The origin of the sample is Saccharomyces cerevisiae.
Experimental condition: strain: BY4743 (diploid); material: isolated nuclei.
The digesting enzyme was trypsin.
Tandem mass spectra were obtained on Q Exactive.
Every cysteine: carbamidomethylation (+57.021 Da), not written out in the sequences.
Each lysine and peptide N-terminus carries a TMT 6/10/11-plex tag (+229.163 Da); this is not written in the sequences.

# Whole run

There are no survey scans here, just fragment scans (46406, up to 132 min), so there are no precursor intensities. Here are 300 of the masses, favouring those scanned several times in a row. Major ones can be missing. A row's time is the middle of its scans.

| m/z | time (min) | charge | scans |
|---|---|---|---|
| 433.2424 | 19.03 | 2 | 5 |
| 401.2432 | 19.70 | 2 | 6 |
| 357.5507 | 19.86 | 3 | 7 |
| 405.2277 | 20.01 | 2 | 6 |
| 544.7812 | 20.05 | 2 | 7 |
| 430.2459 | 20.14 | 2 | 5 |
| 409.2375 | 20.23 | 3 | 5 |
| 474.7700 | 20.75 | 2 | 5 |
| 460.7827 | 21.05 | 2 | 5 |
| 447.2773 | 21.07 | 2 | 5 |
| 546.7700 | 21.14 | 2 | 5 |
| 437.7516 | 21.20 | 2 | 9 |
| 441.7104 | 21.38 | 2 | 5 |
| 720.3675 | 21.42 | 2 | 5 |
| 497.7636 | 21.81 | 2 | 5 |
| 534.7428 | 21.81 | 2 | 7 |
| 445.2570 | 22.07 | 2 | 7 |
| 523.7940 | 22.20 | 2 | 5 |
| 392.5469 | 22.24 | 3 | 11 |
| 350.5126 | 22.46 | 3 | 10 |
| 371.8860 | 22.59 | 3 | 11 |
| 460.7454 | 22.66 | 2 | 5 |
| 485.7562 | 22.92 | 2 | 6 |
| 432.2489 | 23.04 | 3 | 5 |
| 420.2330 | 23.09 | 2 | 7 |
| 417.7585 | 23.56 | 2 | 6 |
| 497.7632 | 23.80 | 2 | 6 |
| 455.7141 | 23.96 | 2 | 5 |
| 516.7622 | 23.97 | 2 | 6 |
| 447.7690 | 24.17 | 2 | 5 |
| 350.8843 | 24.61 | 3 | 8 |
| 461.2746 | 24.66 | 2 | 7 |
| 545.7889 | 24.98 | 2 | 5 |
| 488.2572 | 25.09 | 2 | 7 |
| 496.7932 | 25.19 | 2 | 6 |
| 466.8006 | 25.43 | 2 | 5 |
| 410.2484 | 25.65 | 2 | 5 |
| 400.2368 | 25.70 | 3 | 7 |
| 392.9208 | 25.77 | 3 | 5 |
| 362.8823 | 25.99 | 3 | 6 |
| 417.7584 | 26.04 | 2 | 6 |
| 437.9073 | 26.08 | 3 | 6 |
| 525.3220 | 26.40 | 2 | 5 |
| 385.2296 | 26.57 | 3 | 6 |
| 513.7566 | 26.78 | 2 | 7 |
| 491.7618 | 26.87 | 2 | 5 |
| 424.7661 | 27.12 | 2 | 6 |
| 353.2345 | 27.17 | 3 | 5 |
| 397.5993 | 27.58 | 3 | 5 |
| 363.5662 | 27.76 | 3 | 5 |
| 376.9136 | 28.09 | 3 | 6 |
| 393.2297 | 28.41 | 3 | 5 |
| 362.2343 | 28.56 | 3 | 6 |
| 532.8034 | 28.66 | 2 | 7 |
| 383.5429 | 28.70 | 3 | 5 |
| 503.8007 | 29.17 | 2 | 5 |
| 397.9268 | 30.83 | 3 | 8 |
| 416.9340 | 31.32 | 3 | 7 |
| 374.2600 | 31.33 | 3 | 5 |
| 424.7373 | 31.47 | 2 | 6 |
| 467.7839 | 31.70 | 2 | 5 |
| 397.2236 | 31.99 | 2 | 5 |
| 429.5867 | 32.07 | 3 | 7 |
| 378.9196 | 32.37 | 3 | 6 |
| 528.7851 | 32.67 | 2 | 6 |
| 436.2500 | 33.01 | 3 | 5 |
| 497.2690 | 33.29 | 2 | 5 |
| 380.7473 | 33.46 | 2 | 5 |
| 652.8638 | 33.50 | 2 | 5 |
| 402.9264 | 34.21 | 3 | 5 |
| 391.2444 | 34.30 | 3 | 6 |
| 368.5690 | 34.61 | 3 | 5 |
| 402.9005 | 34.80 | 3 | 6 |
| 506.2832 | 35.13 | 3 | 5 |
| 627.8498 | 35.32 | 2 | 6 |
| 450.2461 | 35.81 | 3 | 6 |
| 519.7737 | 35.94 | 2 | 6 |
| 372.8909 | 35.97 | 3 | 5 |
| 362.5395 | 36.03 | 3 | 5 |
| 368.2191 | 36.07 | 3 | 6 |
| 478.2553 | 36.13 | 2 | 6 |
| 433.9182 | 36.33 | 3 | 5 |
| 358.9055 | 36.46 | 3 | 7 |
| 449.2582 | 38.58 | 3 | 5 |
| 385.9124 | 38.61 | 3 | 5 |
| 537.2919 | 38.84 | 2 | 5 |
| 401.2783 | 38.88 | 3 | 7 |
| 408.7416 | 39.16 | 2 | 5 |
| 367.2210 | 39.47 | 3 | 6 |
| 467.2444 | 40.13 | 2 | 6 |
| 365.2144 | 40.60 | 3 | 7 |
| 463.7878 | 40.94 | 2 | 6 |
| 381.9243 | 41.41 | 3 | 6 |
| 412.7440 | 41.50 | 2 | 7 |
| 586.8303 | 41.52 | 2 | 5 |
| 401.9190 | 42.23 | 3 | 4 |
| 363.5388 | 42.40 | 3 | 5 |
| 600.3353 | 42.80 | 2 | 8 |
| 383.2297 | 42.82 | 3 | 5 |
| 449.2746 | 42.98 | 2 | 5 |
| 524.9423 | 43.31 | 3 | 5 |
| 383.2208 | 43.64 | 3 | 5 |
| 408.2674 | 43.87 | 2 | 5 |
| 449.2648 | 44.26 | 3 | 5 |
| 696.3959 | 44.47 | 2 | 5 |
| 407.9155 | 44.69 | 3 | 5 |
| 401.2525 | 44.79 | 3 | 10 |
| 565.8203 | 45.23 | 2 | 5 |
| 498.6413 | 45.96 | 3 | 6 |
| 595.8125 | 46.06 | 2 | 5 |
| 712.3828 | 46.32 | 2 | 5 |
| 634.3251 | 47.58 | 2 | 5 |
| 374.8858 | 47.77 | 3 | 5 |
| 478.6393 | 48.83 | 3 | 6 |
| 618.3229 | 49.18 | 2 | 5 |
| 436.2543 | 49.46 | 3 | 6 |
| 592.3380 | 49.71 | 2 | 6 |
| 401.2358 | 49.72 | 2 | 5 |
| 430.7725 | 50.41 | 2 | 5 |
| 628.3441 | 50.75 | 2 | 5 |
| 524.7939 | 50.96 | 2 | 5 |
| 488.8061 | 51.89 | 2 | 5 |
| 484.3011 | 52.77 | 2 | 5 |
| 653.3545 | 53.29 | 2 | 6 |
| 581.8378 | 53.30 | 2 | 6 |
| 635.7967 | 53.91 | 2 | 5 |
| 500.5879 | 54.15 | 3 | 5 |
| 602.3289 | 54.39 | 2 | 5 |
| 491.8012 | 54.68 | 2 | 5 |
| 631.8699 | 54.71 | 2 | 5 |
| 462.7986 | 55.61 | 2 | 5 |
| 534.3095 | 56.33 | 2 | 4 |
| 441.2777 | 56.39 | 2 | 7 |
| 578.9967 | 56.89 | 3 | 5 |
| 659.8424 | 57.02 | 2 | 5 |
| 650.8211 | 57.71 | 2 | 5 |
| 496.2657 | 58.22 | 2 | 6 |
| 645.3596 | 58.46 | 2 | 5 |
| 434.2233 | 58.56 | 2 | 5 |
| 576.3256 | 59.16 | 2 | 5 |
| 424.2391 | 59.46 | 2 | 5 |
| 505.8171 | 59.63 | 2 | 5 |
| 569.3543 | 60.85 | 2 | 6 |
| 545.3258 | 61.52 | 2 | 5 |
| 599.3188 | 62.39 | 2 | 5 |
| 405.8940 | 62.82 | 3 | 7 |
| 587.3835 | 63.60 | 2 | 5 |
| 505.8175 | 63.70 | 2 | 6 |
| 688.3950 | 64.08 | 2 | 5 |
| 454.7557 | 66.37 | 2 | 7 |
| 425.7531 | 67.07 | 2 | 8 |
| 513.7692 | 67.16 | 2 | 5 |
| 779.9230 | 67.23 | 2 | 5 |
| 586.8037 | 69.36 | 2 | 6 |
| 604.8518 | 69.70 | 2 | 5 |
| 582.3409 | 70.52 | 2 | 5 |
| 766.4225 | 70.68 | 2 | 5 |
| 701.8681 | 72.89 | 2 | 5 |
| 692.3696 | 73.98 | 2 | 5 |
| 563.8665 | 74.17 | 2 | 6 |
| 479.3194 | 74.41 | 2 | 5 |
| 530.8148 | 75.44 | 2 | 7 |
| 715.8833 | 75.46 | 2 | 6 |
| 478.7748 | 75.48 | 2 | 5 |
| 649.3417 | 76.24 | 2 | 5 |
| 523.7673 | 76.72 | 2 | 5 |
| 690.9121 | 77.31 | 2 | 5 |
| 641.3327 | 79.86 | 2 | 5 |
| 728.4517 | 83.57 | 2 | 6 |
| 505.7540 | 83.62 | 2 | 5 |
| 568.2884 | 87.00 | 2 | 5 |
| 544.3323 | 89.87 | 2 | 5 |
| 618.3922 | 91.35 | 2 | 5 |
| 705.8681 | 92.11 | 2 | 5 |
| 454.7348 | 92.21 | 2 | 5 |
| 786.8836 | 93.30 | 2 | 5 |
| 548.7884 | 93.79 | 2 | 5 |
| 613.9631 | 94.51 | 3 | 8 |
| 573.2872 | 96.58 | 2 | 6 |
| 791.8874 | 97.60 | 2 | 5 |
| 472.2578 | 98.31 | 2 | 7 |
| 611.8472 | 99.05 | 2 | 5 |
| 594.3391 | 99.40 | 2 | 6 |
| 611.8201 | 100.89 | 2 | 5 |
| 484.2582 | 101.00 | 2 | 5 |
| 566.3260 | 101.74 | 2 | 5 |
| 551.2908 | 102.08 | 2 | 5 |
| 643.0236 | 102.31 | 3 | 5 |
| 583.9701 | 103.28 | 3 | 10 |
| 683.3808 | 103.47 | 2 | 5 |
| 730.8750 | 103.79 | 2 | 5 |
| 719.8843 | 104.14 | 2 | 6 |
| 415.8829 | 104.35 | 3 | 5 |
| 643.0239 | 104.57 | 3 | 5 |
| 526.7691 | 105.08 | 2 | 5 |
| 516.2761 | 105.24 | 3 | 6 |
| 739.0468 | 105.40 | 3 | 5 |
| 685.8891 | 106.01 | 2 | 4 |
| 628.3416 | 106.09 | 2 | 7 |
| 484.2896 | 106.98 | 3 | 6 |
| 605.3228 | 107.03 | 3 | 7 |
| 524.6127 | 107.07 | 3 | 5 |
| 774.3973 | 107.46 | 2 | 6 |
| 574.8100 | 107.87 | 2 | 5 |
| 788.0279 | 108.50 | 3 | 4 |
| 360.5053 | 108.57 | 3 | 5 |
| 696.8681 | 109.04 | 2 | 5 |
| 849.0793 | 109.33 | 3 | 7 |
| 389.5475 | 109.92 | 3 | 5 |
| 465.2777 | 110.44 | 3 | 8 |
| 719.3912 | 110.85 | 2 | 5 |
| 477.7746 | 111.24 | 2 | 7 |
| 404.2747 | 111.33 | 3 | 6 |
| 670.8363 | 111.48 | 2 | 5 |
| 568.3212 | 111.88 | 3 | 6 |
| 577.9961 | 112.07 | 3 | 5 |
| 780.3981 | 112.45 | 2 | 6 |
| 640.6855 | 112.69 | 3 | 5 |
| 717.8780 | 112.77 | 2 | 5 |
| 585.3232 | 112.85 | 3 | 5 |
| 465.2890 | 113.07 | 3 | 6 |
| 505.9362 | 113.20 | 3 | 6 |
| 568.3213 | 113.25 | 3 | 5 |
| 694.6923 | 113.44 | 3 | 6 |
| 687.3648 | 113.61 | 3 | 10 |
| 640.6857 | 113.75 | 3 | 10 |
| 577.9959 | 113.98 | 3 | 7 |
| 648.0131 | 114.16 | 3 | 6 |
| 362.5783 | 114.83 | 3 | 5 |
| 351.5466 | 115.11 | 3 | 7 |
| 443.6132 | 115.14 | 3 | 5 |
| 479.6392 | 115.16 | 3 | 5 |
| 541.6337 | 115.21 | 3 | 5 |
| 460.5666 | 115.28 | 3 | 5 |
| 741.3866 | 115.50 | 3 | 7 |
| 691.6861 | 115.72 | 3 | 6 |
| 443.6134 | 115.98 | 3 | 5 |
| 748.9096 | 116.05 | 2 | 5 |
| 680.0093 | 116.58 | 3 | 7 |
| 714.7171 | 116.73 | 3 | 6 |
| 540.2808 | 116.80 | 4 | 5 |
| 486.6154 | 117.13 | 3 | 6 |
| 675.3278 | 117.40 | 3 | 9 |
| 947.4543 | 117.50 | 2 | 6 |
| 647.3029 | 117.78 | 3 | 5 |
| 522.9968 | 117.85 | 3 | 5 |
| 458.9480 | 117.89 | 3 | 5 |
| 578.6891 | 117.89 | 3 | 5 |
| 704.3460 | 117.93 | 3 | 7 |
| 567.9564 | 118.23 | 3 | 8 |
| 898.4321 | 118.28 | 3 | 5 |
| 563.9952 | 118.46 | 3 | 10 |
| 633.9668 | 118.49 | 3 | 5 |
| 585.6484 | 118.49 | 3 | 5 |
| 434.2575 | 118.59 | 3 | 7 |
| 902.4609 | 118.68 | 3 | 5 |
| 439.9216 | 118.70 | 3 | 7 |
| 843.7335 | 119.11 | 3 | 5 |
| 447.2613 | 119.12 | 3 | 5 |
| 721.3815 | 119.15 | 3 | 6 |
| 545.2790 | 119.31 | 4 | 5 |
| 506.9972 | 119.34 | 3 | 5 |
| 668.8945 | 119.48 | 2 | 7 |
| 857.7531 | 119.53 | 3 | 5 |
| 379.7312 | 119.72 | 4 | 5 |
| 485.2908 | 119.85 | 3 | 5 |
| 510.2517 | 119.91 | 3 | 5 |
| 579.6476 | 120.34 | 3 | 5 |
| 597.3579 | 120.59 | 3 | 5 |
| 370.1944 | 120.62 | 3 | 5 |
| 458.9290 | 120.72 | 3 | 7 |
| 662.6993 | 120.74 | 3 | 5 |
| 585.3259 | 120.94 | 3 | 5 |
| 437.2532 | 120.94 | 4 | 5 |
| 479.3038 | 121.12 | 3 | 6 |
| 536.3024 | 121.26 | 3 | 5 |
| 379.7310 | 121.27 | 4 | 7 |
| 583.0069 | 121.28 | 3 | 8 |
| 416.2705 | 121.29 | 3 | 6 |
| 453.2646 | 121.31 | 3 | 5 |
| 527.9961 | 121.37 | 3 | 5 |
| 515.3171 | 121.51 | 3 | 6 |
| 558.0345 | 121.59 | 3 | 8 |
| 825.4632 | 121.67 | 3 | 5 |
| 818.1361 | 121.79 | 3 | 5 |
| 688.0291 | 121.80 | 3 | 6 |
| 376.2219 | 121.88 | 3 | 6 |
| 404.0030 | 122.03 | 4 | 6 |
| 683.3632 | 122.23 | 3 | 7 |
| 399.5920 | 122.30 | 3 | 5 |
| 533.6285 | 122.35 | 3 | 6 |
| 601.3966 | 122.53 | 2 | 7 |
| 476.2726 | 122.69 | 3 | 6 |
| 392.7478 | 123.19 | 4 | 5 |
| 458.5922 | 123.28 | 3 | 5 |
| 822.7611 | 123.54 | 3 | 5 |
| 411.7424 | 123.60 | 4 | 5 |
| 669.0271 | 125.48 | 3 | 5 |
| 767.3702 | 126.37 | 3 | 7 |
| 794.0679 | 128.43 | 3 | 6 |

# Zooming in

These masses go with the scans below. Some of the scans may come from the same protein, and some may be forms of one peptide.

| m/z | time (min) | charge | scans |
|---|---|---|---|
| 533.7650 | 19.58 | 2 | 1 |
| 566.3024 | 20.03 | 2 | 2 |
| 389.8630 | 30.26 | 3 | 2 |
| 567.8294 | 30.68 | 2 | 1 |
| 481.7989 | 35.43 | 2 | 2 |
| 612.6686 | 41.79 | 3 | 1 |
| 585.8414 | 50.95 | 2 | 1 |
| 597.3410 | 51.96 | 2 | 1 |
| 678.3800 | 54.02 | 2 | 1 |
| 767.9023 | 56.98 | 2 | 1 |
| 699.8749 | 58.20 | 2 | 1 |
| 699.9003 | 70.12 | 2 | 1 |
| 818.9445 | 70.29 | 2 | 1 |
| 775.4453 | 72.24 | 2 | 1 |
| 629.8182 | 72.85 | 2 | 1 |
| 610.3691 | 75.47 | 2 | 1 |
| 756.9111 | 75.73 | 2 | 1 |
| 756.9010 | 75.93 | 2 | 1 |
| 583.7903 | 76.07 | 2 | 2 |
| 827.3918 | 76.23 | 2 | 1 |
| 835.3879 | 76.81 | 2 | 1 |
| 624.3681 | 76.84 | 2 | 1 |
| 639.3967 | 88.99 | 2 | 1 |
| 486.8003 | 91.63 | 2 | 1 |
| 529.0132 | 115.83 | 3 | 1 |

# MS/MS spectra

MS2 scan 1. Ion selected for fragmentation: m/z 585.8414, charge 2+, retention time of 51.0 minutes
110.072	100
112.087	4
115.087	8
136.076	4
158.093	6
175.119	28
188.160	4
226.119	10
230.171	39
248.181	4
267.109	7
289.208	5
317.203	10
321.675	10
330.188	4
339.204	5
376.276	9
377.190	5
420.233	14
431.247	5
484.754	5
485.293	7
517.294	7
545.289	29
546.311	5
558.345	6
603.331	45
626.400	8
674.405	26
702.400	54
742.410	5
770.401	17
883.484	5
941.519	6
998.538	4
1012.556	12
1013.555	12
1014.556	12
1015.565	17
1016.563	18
ID: SNNPQLLR
How sure: 99%
From: ER-retained PMA1-suppressing protein 1 (EPS1, P40557)
Fragment ions:
m/z 112.087: immonium R-NH3
m/z 158.093: y1-NH3+
m/z 175.119: y1+
m/z 230.171: tag ion
m/z 289.208: a1+
m/z 317.203: b1+
m/z 339.204: internal PQL
m/z 431.247: b2+
m/z 517.294: a3+
m/z 545.289: b3+
m/z 626.400: y5+
m/z 742.410: a5+
m/z 770.401: b5+
m/z 883.484: b6+

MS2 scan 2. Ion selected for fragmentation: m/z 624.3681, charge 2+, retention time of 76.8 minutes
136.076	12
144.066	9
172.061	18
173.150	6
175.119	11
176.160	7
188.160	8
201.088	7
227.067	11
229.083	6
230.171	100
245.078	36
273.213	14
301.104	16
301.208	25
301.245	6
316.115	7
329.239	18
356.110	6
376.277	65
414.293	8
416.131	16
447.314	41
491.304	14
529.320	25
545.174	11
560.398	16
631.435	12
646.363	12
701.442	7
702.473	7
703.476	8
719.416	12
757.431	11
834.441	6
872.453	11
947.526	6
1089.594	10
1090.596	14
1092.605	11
ID: AIDLDDK
How sure: 98%
From: Fimbrin (SAC6, P32599)
Fragment ions:
m/z 230.171: tag ion
m/z 273.213: a1+
m/z 301.208: b1+
m/z 376.277: y1+
m/z 414.293: b2+
m/z 491.304: y2+
m/z 529.320: b3+
m/z 719.416: y4+
m/z 757.431: b5+
m/z 834.441: y5+
m/z 872.453: b6+
m/z 947.526: y6+

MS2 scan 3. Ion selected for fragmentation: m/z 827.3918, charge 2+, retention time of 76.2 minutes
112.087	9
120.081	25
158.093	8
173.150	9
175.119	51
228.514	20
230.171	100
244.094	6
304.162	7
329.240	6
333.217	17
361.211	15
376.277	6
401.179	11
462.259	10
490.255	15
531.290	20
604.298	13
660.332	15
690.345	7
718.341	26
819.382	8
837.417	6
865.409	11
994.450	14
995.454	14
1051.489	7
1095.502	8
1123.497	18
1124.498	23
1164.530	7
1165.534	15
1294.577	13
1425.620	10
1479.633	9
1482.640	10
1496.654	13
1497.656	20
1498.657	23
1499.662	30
ID: MENNFEEINER
How sure: 99%
From: ER-retained PMA1-suppressing protein 1 (EPS1, P40557)
Fragment ions:
m/z 112.087: immonium R-NH3
m/z 120.081: immonium F
m/z 158.093: y1-NH3+
m/z 175.119: y1+
m/z 230.171: tag ion
m/z 244.094: internal EN
m/z 304.162: y2+
m/z 333.217: a1+
m/z 361.211: b1+
m/z 401.179: y3-NH3+
m/z 462.259: a2+
m/z 490.255: b2+
m/z 531.290: y4+
m/z 604.298: b3+
m/z 660.332: y5+
m/z 690.345: a4+
m/z 718.341: b4+
m/z 837.417: a5+
m/z 865.409: b5+
m/z 994.450: b6+
m/z 995.454: b6+ isotope
m/z 1095.502: a7+
m/z 1123.497: b7+
m/z 1124.498: b7+ isotope
m/z 1164.530: y9+

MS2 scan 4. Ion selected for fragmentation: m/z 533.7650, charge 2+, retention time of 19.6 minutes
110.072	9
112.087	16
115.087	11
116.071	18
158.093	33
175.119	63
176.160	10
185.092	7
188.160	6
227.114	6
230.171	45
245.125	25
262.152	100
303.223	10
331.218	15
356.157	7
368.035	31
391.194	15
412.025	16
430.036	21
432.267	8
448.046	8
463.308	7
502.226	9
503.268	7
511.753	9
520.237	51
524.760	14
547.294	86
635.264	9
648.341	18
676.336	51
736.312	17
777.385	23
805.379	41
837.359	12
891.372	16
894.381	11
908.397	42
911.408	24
ID: TTDEESR
How sure: 99%
From: Methionine aminopeptidase 2 (MAP2, P38174)
Fragment ions:
m/z 112.087: immonium R-NH3
m/z 158.093: y1-NH3+
m/z 175.119: y1+
m/z 230.171: tag ion
m/z 245.125: y2-NH3+
m/z 262.152: y2+
m/z 303.223: a1+
m/z 331.218: b1+
m/z 391.194: y3+
m/z 432.267: b2+
m/z 502.226: y4-H2O+
m/z 520.237: y4+
m/z 524.760: precursor-H2O++
m/z 547.294: b3+
m/z 635.264: y5+
m/z 648.341: a4+
m/z 676.336: b4+
m/z 736.312: y6+
m/z 777.385: a5+
m/z 805.379: b5+

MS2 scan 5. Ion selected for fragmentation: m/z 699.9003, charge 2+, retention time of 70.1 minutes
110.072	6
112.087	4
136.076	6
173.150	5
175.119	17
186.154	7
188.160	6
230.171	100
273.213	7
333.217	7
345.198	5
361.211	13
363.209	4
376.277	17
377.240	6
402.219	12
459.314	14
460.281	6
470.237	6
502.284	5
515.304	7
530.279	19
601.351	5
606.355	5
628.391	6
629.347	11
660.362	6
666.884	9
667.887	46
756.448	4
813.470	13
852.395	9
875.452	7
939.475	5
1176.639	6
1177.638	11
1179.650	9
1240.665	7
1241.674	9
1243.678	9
ID: GDIIQGVPSQR
How sure: 90%
From: Anthranilate synthase component 1 (TRP2, P00899)
Fragment ions:
m/z 112.087: immonium R-NH3
m/z 175.119: y1+
m/z 230.171: tag ion
m/z 402.219: b2+
m/z 470.237: y4-NH3+
m/z 515.304: b3+
m/z 628.391: b4+
m/z 756.448: b5+
m/z 813.470: b6+

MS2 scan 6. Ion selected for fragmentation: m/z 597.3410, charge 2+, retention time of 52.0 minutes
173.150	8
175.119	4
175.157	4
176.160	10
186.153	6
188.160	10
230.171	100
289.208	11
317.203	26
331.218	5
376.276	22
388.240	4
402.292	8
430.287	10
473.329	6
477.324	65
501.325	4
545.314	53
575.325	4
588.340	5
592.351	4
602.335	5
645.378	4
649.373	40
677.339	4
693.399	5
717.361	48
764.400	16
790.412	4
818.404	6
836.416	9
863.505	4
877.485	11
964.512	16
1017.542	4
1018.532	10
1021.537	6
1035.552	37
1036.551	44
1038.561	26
ID: SLDGDTK
How sure: 99%
From: NADH-cytochrome b5 reductase 1 (CBR1, P38626)
Fragment ions:
m/z 230.171: tag ion
m/z 289.208: a1+
m/z 317.203: b1+
m/z 376.276: y1+
m/z 402.292: a2+
m/z 430.287: b2+
m/z 477.324: y2+
m/z 545.314: b3+
m/z 575.325: y3-NH3+
m/z 588.340: precursor-H2O++
m/z 592.351: y3+
m/z 602.335: b4+
m/z 649.373: y4+
m/z 717.361: b5+
m/z 764.400: y5+
m/z 790.412: a6+
m/z 818.404: b6+
m/z 877.485: y6+

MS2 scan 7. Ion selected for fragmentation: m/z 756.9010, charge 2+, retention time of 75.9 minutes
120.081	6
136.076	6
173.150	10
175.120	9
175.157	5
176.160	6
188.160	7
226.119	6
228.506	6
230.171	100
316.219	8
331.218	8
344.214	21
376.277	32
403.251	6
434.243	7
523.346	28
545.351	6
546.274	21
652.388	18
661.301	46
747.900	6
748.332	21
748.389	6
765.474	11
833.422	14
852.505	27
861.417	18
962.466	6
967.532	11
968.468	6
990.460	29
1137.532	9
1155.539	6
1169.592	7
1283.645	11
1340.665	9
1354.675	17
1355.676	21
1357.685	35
ID: NSDDSLEFK
How sure: 99%
From: ER-retained PMA1-suppressing protein 1 (EPS1, P40557)
Fragment ions:
m/z 120.081: immonium F
m/z 230.171: tag ion
m/z 316.219: a1+
m/z 344.214: b1+
m/z 376.277: y1+
m/z 403.251: a2+
m/z 523.346: y2+
m/z 546.274: b3+
m/z 652.388: y3+
m/z 661.301: b4+
m/z 747.900: precursor-H2O++
m/z 748.332: b5+
m/z 748.389: precursor-NH3++
m/z 765.474: y4+
m/z 833.422: a6+
m/z 852.505: y5+
m/z 861.417: b6+
m/z 962.466: a7+
m/z 967.532: y6+
m/z 990.460: b7+
m/z 1137.532: b8+
m/z 1169.592: y8+

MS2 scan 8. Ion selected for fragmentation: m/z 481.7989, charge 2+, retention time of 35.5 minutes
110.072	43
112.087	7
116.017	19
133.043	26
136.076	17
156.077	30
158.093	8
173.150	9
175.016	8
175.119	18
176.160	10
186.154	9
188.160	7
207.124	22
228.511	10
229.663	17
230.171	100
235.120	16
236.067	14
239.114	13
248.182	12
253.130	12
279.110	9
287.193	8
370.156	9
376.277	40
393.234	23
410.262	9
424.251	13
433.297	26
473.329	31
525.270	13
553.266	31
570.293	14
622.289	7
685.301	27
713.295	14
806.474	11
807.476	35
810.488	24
ID: no peptide assigned

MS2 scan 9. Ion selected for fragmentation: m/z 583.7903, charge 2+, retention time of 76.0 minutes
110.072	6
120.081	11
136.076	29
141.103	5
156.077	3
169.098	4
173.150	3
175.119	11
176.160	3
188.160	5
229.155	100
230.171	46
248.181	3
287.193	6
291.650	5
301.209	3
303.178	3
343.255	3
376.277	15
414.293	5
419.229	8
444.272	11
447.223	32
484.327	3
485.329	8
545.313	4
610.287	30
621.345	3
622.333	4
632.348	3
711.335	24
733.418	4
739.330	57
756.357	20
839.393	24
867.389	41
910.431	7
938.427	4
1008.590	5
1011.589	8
ID: GCYEQAPL
How sure: 98%
From: Argininosuccinate synthase (ARG1, P22768)
Fragment ions:
m/z 136.076: immonium Y
m/z 141.103: internal AP-CO
m/z 169.098: internal AP
m/z 229.155: y2+
m/z 230.171: tag ion
m/z 287.193: b1+
m/z 419.229: a2+
m/z 447.223: b2+
m/z 610.287: b3+
m/z 711.335: a4+
m/z 739.330: b4+
m/z 839.393: a5+
m/z 867.389: b5+
m/z 910.431: a6+
m/z 938.427: b6+

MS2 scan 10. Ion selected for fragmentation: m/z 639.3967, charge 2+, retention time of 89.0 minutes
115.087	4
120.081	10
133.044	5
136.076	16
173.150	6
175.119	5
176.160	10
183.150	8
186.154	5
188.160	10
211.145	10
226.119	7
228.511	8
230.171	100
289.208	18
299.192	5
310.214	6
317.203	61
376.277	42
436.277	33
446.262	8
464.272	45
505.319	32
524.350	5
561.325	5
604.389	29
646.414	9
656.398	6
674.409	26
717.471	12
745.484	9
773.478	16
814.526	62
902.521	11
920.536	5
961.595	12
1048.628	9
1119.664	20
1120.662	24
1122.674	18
ID: SFPLVEK
How sure: 99%
From: NADH-cytochrome b5 reductase 1 (CBR1, P38626)
Fragment ions:
m/z 120.081: immonium F
m/z 183.150: internal PL-CO
m/z 211.145: internal PL
m/z 230.171: tag ion
m/z 289.208: a1+
m/z 310.214: internal PLV
m/z 317.203: b1+
m/z 376.277: y1+
m/z 436.277: a2+
m/z 446.262: b2-H2O+
m/z 464.272: b2+
m/z 505.319: y2+
m/z 561.325: b3+
m/z 604.389: y3+
m/z 646.414: a4+
m/z 656.398: b4-H2O+
m/z 674.409: b4+
m/z 717.471: y4+
m/z 745.484: a5+
m/z 773.478: b5+
m/z 814.526: y5+
m/z 902.521: b6+
m/z 961.595: y6+

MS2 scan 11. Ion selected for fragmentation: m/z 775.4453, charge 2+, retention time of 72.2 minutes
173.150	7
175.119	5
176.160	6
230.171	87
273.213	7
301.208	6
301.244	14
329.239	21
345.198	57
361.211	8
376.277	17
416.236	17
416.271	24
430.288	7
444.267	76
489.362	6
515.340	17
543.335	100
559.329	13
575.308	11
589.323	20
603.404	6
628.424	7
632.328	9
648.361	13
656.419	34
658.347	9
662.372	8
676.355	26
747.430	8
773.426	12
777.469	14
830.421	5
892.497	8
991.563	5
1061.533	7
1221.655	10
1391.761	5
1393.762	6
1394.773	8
ID: VTEVDSSNLK
How sure: 99%
From: ER-retained PMA1-suppressing protein 1 (EPS1, P40557)
Fragment ions:
m/z 230.171: tag ion
m/z 301.244: a1+
m/z 329.239: b1+
m/z 376.277: y1+
m/z 430.288: b2+
m/z 489.362: y2+
m/z 559.329: b3+
m/z 603.404: y3+
m/z 773.426: b5+
m/z 777.469: y5+
m/z 892.497: y6+
m/z 991.563: y7+
m/z 1061.533: b8+
m/z 1221.655: y9+

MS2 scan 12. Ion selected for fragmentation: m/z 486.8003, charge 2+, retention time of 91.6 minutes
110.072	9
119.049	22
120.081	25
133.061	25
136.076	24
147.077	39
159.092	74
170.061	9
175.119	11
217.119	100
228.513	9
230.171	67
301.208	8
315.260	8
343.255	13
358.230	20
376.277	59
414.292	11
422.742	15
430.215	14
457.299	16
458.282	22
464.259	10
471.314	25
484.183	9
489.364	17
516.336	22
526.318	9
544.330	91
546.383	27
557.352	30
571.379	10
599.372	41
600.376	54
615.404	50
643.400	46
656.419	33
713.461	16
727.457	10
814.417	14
ID: unassigned

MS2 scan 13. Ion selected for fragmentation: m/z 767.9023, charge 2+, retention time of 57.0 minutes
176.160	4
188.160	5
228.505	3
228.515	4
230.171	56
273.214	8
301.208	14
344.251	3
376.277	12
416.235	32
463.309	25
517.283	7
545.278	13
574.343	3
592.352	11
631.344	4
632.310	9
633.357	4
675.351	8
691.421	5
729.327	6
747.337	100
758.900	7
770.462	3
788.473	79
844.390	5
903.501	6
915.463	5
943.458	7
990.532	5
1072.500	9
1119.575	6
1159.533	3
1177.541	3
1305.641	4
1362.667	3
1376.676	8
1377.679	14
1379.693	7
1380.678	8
ID: ADESDPVESK
How sure: 99%
From: Methionine aminopeptidase 2 (MAP2, P38174)
Fragment ions:
m/z 230.171: tag ion
m/z 273.214: a1+
m/z 301.208: b1+
m/z 376.277: y1+
m/z 416.235: b2+
m/z 463.309: y2+
m/z 517.283: a3+
m/z 545.278: b3+
m/z 574.343: y3-H2O+
m/z 592.352: y3+
m/z 632.310: b4+
m/z 691.421: y4+
m/z 729.327: b5-H2O+
m/z 747.337: b5+
m/z 758.900: precursor-H2O++
m/z 770.462: y5-H2O+
m/z 788.473: y5+
m/z 844.390: b6+
m/z 903.501: y6+
m/z 915.463: a7+
m/z 943.458: b7+
m/z 990.532: y7+
m/z 1072.500: b8+
m/z 1119.575: y8+
m/z 1159.533: b9+

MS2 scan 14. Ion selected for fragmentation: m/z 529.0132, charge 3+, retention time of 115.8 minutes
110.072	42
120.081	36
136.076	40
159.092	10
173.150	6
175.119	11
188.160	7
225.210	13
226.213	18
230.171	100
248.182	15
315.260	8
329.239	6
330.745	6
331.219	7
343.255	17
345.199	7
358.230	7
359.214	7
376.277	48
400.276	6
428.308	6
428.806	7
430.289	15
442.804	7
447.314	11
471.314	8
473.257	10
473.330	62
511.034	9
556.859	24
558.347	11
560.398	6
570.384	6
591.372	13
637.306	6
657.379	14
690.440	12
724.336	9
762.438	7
ID: TKPVLDPK
How sure: 60%
Other candidates: another sequence or form (prob. 40%)
From: NADH-cytochrome b5 reductase 1 (CBR1, P38626), if the peptide is right
Fragment ions:
m/z 230.171: tag ion
m/z 331.219: b1+
m/z 376.277: y1+
m/z 442.804: b4++
m/z 473.330: y2+
m/z 556.859: b6++

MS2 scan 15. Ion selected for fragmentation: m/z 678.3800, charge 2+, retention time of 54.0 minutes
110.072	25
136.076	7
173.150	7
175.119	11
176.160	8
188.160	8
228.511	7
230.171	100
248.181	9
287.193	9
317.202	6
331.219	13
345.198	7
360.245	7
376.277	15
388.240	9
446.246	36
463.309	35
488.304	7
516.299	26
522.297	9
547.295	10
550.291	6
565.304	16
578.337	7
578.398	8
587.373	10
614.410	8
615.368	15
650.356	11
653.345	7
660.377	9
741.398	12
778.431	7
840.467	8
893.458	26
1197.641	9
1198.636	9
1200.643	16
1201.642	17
ID: GTQVYDSK
How sure: 99%
From: RQC trigger complex helicase SLH1 (SLH1, P53327)
Fragment ions:
m/z 136.076: immonium Y
m/z 230.171: tag ion
m/z 287.193: b1+
m/z 360.245: a2+
m/z 376.277: y1+
m/z 388.240: b2+
m/z 463.309: y2+
m/z 488.304: a3+
m/z 516.299: b3+
m/z 578.337: y3+
m/z 587.373: a4+
m/z 615.368: b4+
m/z 741.398: y4+
m/z 778.431: b5+
m/z 840.467: y5+
m/z 893.458: b6+

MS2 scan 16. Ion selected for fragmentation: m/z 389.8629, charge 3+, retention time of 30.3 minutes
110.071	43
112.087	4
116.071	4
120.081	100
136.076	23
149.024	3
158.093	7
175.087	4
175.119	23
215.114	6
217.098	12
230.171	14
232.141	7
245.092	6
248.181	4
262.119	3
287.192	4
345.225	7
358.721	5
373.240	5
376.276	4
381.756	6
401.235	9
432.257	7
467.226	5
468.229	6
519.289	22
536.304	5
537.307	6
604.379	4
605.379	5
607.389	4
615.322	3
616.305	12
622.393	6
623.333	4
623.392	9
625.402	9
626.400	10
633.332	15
ID: GNYHYER
How sure: 90%
From: NADH-cytochrome b5 reductase 1 (CBR1, P38626)
Fragment ions:
m/z 110.071: immonium H
m/z 112.087: immonium R-NH3
m/z 136.076: immonium Y
m/z 158.093: y1-NH3+
m/z 175.119: y1+
m/z 230.171: tag ion
m/z 287.192: b1+
m/z 373.240: a2+
m/z 401.235: b2+
m/z 467.226: y3+
m/z 536.304: a3+

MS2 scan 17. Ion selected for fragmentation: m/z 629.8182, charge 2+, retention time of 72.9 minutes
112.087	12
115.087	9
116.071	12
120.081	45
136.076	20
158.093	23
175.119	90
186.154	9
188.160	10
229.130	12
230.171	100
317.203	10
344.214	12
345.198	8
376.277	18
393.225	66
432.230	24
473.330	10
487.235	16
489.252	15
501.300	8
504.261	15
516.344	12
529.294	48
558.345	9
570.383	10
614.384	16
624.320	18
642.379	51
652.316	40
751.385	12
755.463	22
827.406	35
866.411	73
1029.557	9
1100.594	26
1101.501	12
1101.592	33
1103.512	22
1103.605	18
ID: SDGYVDFAR
How sure: 99%
From: ER-retained PMA1-suppressing protein 1 (EPS1, P40557)
Fragment ions:
m/z 112.087: immonium R-NH3
m/z 120.081: immonium F
m/z 136.076: immonium Y
m/z 158.093: y1-NH3+
m/z 175.119: y1+
m/z 229.130: y2-NH3+
m/z 230.171: tag ion
m/z 317.203: b1+
m/z 393.225: y3+
m/z 432.230: b2+
m/z 489.252: b3+
m/z 624.320: a4+
m/z 652.316: b4+
m/z 751.385: b5+
m/z 827.406: y7+
m/z 866.411: b6+

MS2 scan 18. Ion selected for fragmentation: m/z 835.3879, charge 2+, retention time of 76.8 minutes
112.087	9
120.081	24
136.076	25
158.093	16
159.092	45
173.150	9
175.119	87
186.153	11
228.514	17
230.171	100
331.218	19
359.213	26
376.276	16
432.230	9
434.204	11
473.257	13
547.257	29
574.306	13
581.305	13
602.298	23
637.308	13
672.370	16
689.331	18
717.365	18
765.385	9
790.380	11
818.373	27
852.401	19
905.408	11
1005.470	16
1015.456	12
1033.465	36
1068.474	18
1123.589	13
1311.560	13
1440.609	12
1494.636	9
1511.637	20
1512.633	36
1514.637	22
ID: ENESESQWFER
How sure: 99%
From: Protein phosphatase 2C homolog 3 (PTC3, P34221)
Fragment ions:
m/z 112.087: immonium R-NH3
m/z 120.081: immonium F
m/z 158.093: y1-NH3+
m/z 159.092: immonium W
m/z 175.119: y1+
m/z 230.171: tag ion
m/z 331.218: a1+
m/z 359.213: b1+
m/z 434.204: y3-NH3+
m/z 473.257: b2+
m/z 574.306: a3+
m/z 602.298: b3+
m/z 637.308: y4+
m/z 689.331: b4+
m/z 790.380: a5+
m/z 818.373: b5+
m/z 852.401: y6+
m/z 905.408: b6+
m/z 1005.470: a7+
m/z 1015.456: b7-H2O+
m/z 1033.465: b7+
m/z 1068.474: y8+
m/z 1311.560: y10+

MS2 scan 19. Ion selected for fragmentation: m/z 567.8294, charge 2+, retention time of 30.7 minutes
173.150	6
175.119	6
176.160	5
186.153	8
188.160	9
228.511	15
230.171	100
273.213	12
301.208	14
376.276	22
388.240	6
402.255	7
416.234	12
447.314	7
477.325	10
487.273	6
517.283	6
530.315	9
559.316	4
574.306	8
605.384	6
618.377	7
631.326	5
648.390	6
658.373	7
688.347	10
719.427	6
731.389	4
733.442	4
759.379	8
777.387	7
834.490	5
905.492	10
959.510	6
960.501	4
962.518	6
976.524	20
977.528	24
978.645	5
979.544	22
ID: ATDGNAK
How sure: 99%
From: Protein phosphatase 2C homolog 2 (PTC2, P39966)
Fragment ions:
m/z 230.171: tag ion
m/z 273.213: a1+
m/z 301.208: b1+
m/z 376.276: y1+
m/z 402.255: b2+
m/z 447.314: y2+
m/z 517.283: b3+
m/z 559.316: precursor-NH3++
m/z 574.306: b4+
m/z 618.377: y4+
m/z 688.347: b5+
m/z 731.389: a6+
m/z 759.379: b6+

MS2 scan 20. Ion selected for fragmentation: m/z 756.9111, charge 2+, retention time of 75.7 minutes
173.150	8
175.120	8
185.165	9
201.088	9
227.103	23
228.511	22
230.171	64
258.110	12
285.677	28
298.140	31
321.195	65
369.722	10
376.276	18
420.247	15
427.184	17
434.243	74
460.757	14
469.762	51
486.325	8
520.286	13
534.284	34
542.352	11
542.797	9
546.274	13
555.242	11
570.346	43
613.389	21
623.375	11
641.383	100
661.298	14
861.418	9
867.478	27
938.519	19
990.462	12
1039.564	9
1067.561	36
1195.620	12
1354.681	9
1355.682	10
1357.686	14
The same precursor as scan 7 and at about the same time. The peaks in common include scan 7's b3+, b4+, b6+, b7+ and y1+.
ID: NSDDSLEFK
How sure: 90%
From: ER-retained PMA1-suppressing protein 1 (EPS1, P40557)
Fragment ions:
m/z 230.171: tag ion
m/z 376.276: y1+
m/z 546.274: b3+
m/z 661.298: b4+
m/z 861.418: b6+
m/z 990.462: b7+

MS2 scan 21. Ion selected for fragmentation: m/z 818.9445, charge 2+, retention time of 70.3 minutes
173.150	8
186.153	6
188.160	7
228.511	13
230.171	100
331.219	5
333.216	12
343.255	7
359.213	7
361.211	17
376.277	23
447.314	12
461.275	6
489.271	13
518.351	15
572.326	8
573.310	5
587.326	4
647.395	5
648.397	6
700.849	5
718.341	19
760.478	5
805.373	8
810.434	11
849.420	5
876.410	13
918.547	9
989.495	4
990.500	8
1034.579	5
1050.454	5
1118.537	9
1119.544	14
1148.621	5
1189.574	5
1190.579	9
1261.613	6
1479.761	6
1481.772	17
ID: no confident match

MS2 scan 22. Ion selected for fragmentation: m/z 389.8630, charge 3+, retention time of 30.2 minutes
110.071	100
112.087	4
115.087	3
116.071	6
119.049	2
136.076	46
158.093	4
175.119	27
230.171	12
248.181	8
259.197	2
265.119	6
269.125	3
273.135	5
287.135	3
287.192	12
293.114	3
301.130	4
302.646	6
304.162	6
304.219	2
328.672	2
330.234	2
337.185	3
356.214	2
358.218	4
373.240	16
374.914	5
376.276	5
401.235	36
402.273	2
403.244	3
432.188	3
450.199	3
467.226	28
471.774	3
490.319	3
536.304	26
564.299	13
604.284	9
The same precursor as scan 16 and at about the same time. The peaks in common include scan 16's b1+, b2+, y1+ and y3+.
ID: GNYHYER
How sure: 99%
From: NADH-cytochrome b5 reductase 1 (CBR1, P38626)
Fragment ions:
m/z 110.071: immonium H
m/z 112.087: immonium R-NH3
m/z 136.076: immonium Y
m/z 158.093: y1-NH3+
m/z 175.119: y1+
m/z 230.171: tag ion
m/z 259.197: a1+
m/z 265.119: internal YE-CO
m/z 273.135: internal YH-CO
m/z 287.135: y2-NH3+
m/z 287.192: b1+
m/z 293.114: internal YE
m/z 301.130: internal YH
m/z 302.646: y4++
m/z 304.162: y2+
m/z 373.240: a2+
m/z 401.235: b2+
m/z 450.199: y3-NH3+
m/z 467.226: y3+
m/z 536.304: a3+
m/z 564.299: b3+
m/z 604.284: y4+

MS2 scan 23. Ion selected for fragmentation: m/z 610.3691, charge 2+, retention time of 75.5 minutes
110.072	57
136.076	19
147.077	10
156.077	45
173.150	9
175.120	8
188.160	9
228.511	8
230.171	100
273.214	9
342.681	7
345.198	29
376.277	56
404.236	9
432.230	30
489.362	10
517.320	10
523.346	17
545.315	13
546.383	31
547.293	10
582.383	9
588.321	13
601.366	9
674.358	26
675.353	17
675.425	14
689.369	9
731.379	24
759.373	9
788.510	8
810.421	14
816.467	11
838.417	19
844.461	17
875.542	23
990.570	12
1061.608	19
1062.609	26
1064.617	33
ID: DSLEGLK
How sure: 99%
From: RNA polymerase-associated protein CTR9 (CTR9, P89105)
Fragment ions:
m/z 230.171: tag ion
m/z 345.198: b1+
m/z 376.277: y1+
m/z 404.236: a2+
m/z 432.230: b2+
m/z 489.362: y2+
m/z 517.320: a3+
m/z 545.315: b3+
m/z 546.383: y3+
m/z 601.366: precursor-H2O++
m/z 674.358: b4+
m/z 675.425: y4+
m/z 731.379: b5+
m/z 788.510: y5+
m/z 816.467: a6+
m/z 844.461: b6+
m/z 875.542: y6+

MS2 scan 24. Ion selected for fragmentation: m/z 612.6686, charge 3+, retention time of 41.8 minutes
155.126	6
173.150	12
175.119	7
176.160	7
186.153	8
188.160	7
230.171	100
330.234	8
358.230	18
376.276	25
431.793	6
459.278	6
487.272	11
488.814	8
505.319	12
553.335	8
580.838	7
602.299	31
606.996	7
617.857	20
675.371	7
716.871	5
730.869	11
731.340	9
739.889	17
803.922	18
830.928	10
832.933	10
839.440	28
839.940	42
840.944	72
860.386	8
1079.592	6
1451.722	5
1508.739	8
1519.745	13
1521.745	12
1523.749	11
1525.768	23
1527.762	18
ID: QEDEENKEK
How sure: 99%
From: Leu/Val/Ile amino-acid permease (BAP2, P38084)
Fragment ions:
m/z 230.171: tag ion
m/z 330.234: a1+
m/z 358.230: b1+
m/z 376.276: y1+
m/z 431.793: y3++
m/z 459.278: a2+
m/z 487.272: b2+
m/z 488.814: y4++
m/z 505.319: y2+
m/z 553.335: y5++
m/z 602.299: b3+
m/z 606.996: precursor-NH3+++
m/z 617.857: y6++
m/z 675.371: y7++
m/z 730.869: b8++
m/z 731.340: b4+
m/z 739.889: y8++
m/z 860.386: b5+

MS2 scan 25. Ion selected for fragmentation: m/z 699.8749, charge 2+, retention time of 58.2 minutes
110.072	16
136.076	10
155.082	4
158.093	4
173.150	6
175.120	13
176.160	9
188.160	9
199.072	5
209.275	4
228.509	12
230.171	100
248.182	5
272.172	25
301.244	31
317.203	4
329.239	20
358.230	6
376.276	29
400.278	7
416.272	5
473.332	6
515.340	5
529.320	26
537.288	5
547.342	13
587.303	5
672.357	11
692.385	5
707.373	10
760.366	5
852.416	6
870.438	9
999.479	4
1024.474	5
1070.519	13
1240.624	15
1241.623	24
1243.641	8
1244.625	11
ID: VAEYCGNK
How sure: 99%
From: Protein phosphatase 2C homolog 2 (PTC2, P39966)
Fragment ions:
m/z 136.076: immonium Y
m/z 230.171: tag ion
m/z 301.244: a1+
m/z 329.239: b1+
m/z 376.276: y1+
m/z 400.278: b2+
m/z 529.320: b3+
m/z 547.342: y3+
m/z 692.385: b4+
m/z 707.373: y4+
m/z 852.416: b5+
m/z 870.438: y5+
m/z 999.479: y6+
m/z 1070.519: y7+

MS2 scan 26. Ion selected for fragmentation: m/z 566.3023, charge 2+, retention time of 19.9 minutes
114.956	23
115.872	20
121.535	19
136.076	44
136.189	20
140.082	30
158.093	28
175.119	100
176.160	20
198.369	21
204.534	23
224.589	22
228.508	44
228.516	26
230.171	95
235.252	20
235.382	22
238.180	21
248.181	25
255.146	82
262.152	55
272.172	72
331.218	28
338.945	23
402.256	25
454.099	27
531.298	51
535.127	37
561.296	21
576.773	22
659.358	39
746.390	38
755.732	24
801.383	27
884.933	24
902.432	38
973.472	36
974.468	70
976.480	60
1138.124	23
ID: none found

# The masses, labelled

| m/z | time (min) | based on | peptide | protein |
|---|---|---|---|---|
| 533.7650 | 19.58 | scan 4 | TTDEESR | MAP2 |
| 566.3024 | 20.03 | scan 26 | unknown | - |
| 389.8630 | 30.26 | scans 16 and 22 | GNYHYER | CBR1 |
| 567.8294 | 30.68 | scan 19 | ATDGNAK | PTC2 |
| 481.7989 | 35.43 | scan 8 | unknown | - |
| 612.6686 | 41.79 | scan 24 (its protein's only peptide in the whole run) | QEDEENKEK | BAP2 (rests on one peptide) |
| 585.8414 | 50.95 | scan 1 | SNNPQLLR | EPS1 |
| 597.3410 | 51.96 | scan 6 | SLDGDTK | CBR1 |
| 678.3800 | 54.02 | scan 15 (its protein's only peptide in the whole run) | GTQVYDSK | SLH1 (rests on one peptide) |
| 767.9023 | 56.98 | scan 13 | ADESDPVESK | MAP2 |
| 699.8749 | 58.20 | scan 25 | VAEYCGNK | PTC2 |
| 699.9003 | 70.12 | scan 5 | GDIIQGVPSQR | TRP2 |
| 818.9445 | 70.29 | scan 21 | unknown | - |
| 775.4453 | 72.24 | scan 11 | VTEVDSSNLK | EPS1 |
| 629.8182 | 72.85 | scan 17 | SDGYVDFAR | EPS1 |
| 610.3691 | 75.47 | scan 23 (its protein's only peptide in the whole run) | DSLEGLK | CTR9 (rests on one peptide) |
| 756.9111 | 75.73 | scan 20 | NSDDSLEFK | EPS1 |
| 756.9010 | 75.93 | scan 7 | NSDDSLEFK | EPS1 |
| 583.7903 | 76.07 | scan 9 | GCYEQAPL | ARG1 |
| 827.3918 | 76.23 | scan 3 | MENNFEEINER | EPS1 |
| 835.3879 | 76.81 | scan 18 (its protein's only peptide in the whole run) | ENESESQWFER | PTC3 (rests on one peptide) |
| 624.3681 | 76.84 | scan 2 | AIDLDDK | SAC6 |
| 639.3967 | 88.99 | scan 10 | SFPLVEK | CBR1 |
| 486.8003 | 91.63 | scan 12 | unknown | - |
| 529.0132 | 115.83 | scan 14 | TKPVLDPK (uncertain) | CBR1, if the peptide is right |

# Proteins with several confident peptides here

- Scans 1, 3, 7, 11, 17 and 20: 5 peptides of ER-retained PMA1-suppressing protein 1 (EPS1, P40557). These scans cover residues 190-198, 281-289, 449-458, 506-516 and 603-610 of its 701 residues.
- Scans 4 and 13: 2 peptides of Methionine aminopeptidase 2 (MAP2, P38174). These scans cover residues 32-41 and 84-90 of its 421 residues.
- Scans 6, 10, 16 and 22: 3 peptides of NADH-cytochrome b5 reductase 1 (CBR1, P38626). These scans cover residues 42-48, 96-102 and 137-143 of its 284 residues. Scan 14 may belong here too.
- Scans 19 and 25: 2 peptides of Protein phosphatase 2C homolog 2 (PTC2, P39966). These scans cover residues 69-76 and 147-153 of its 464 residues.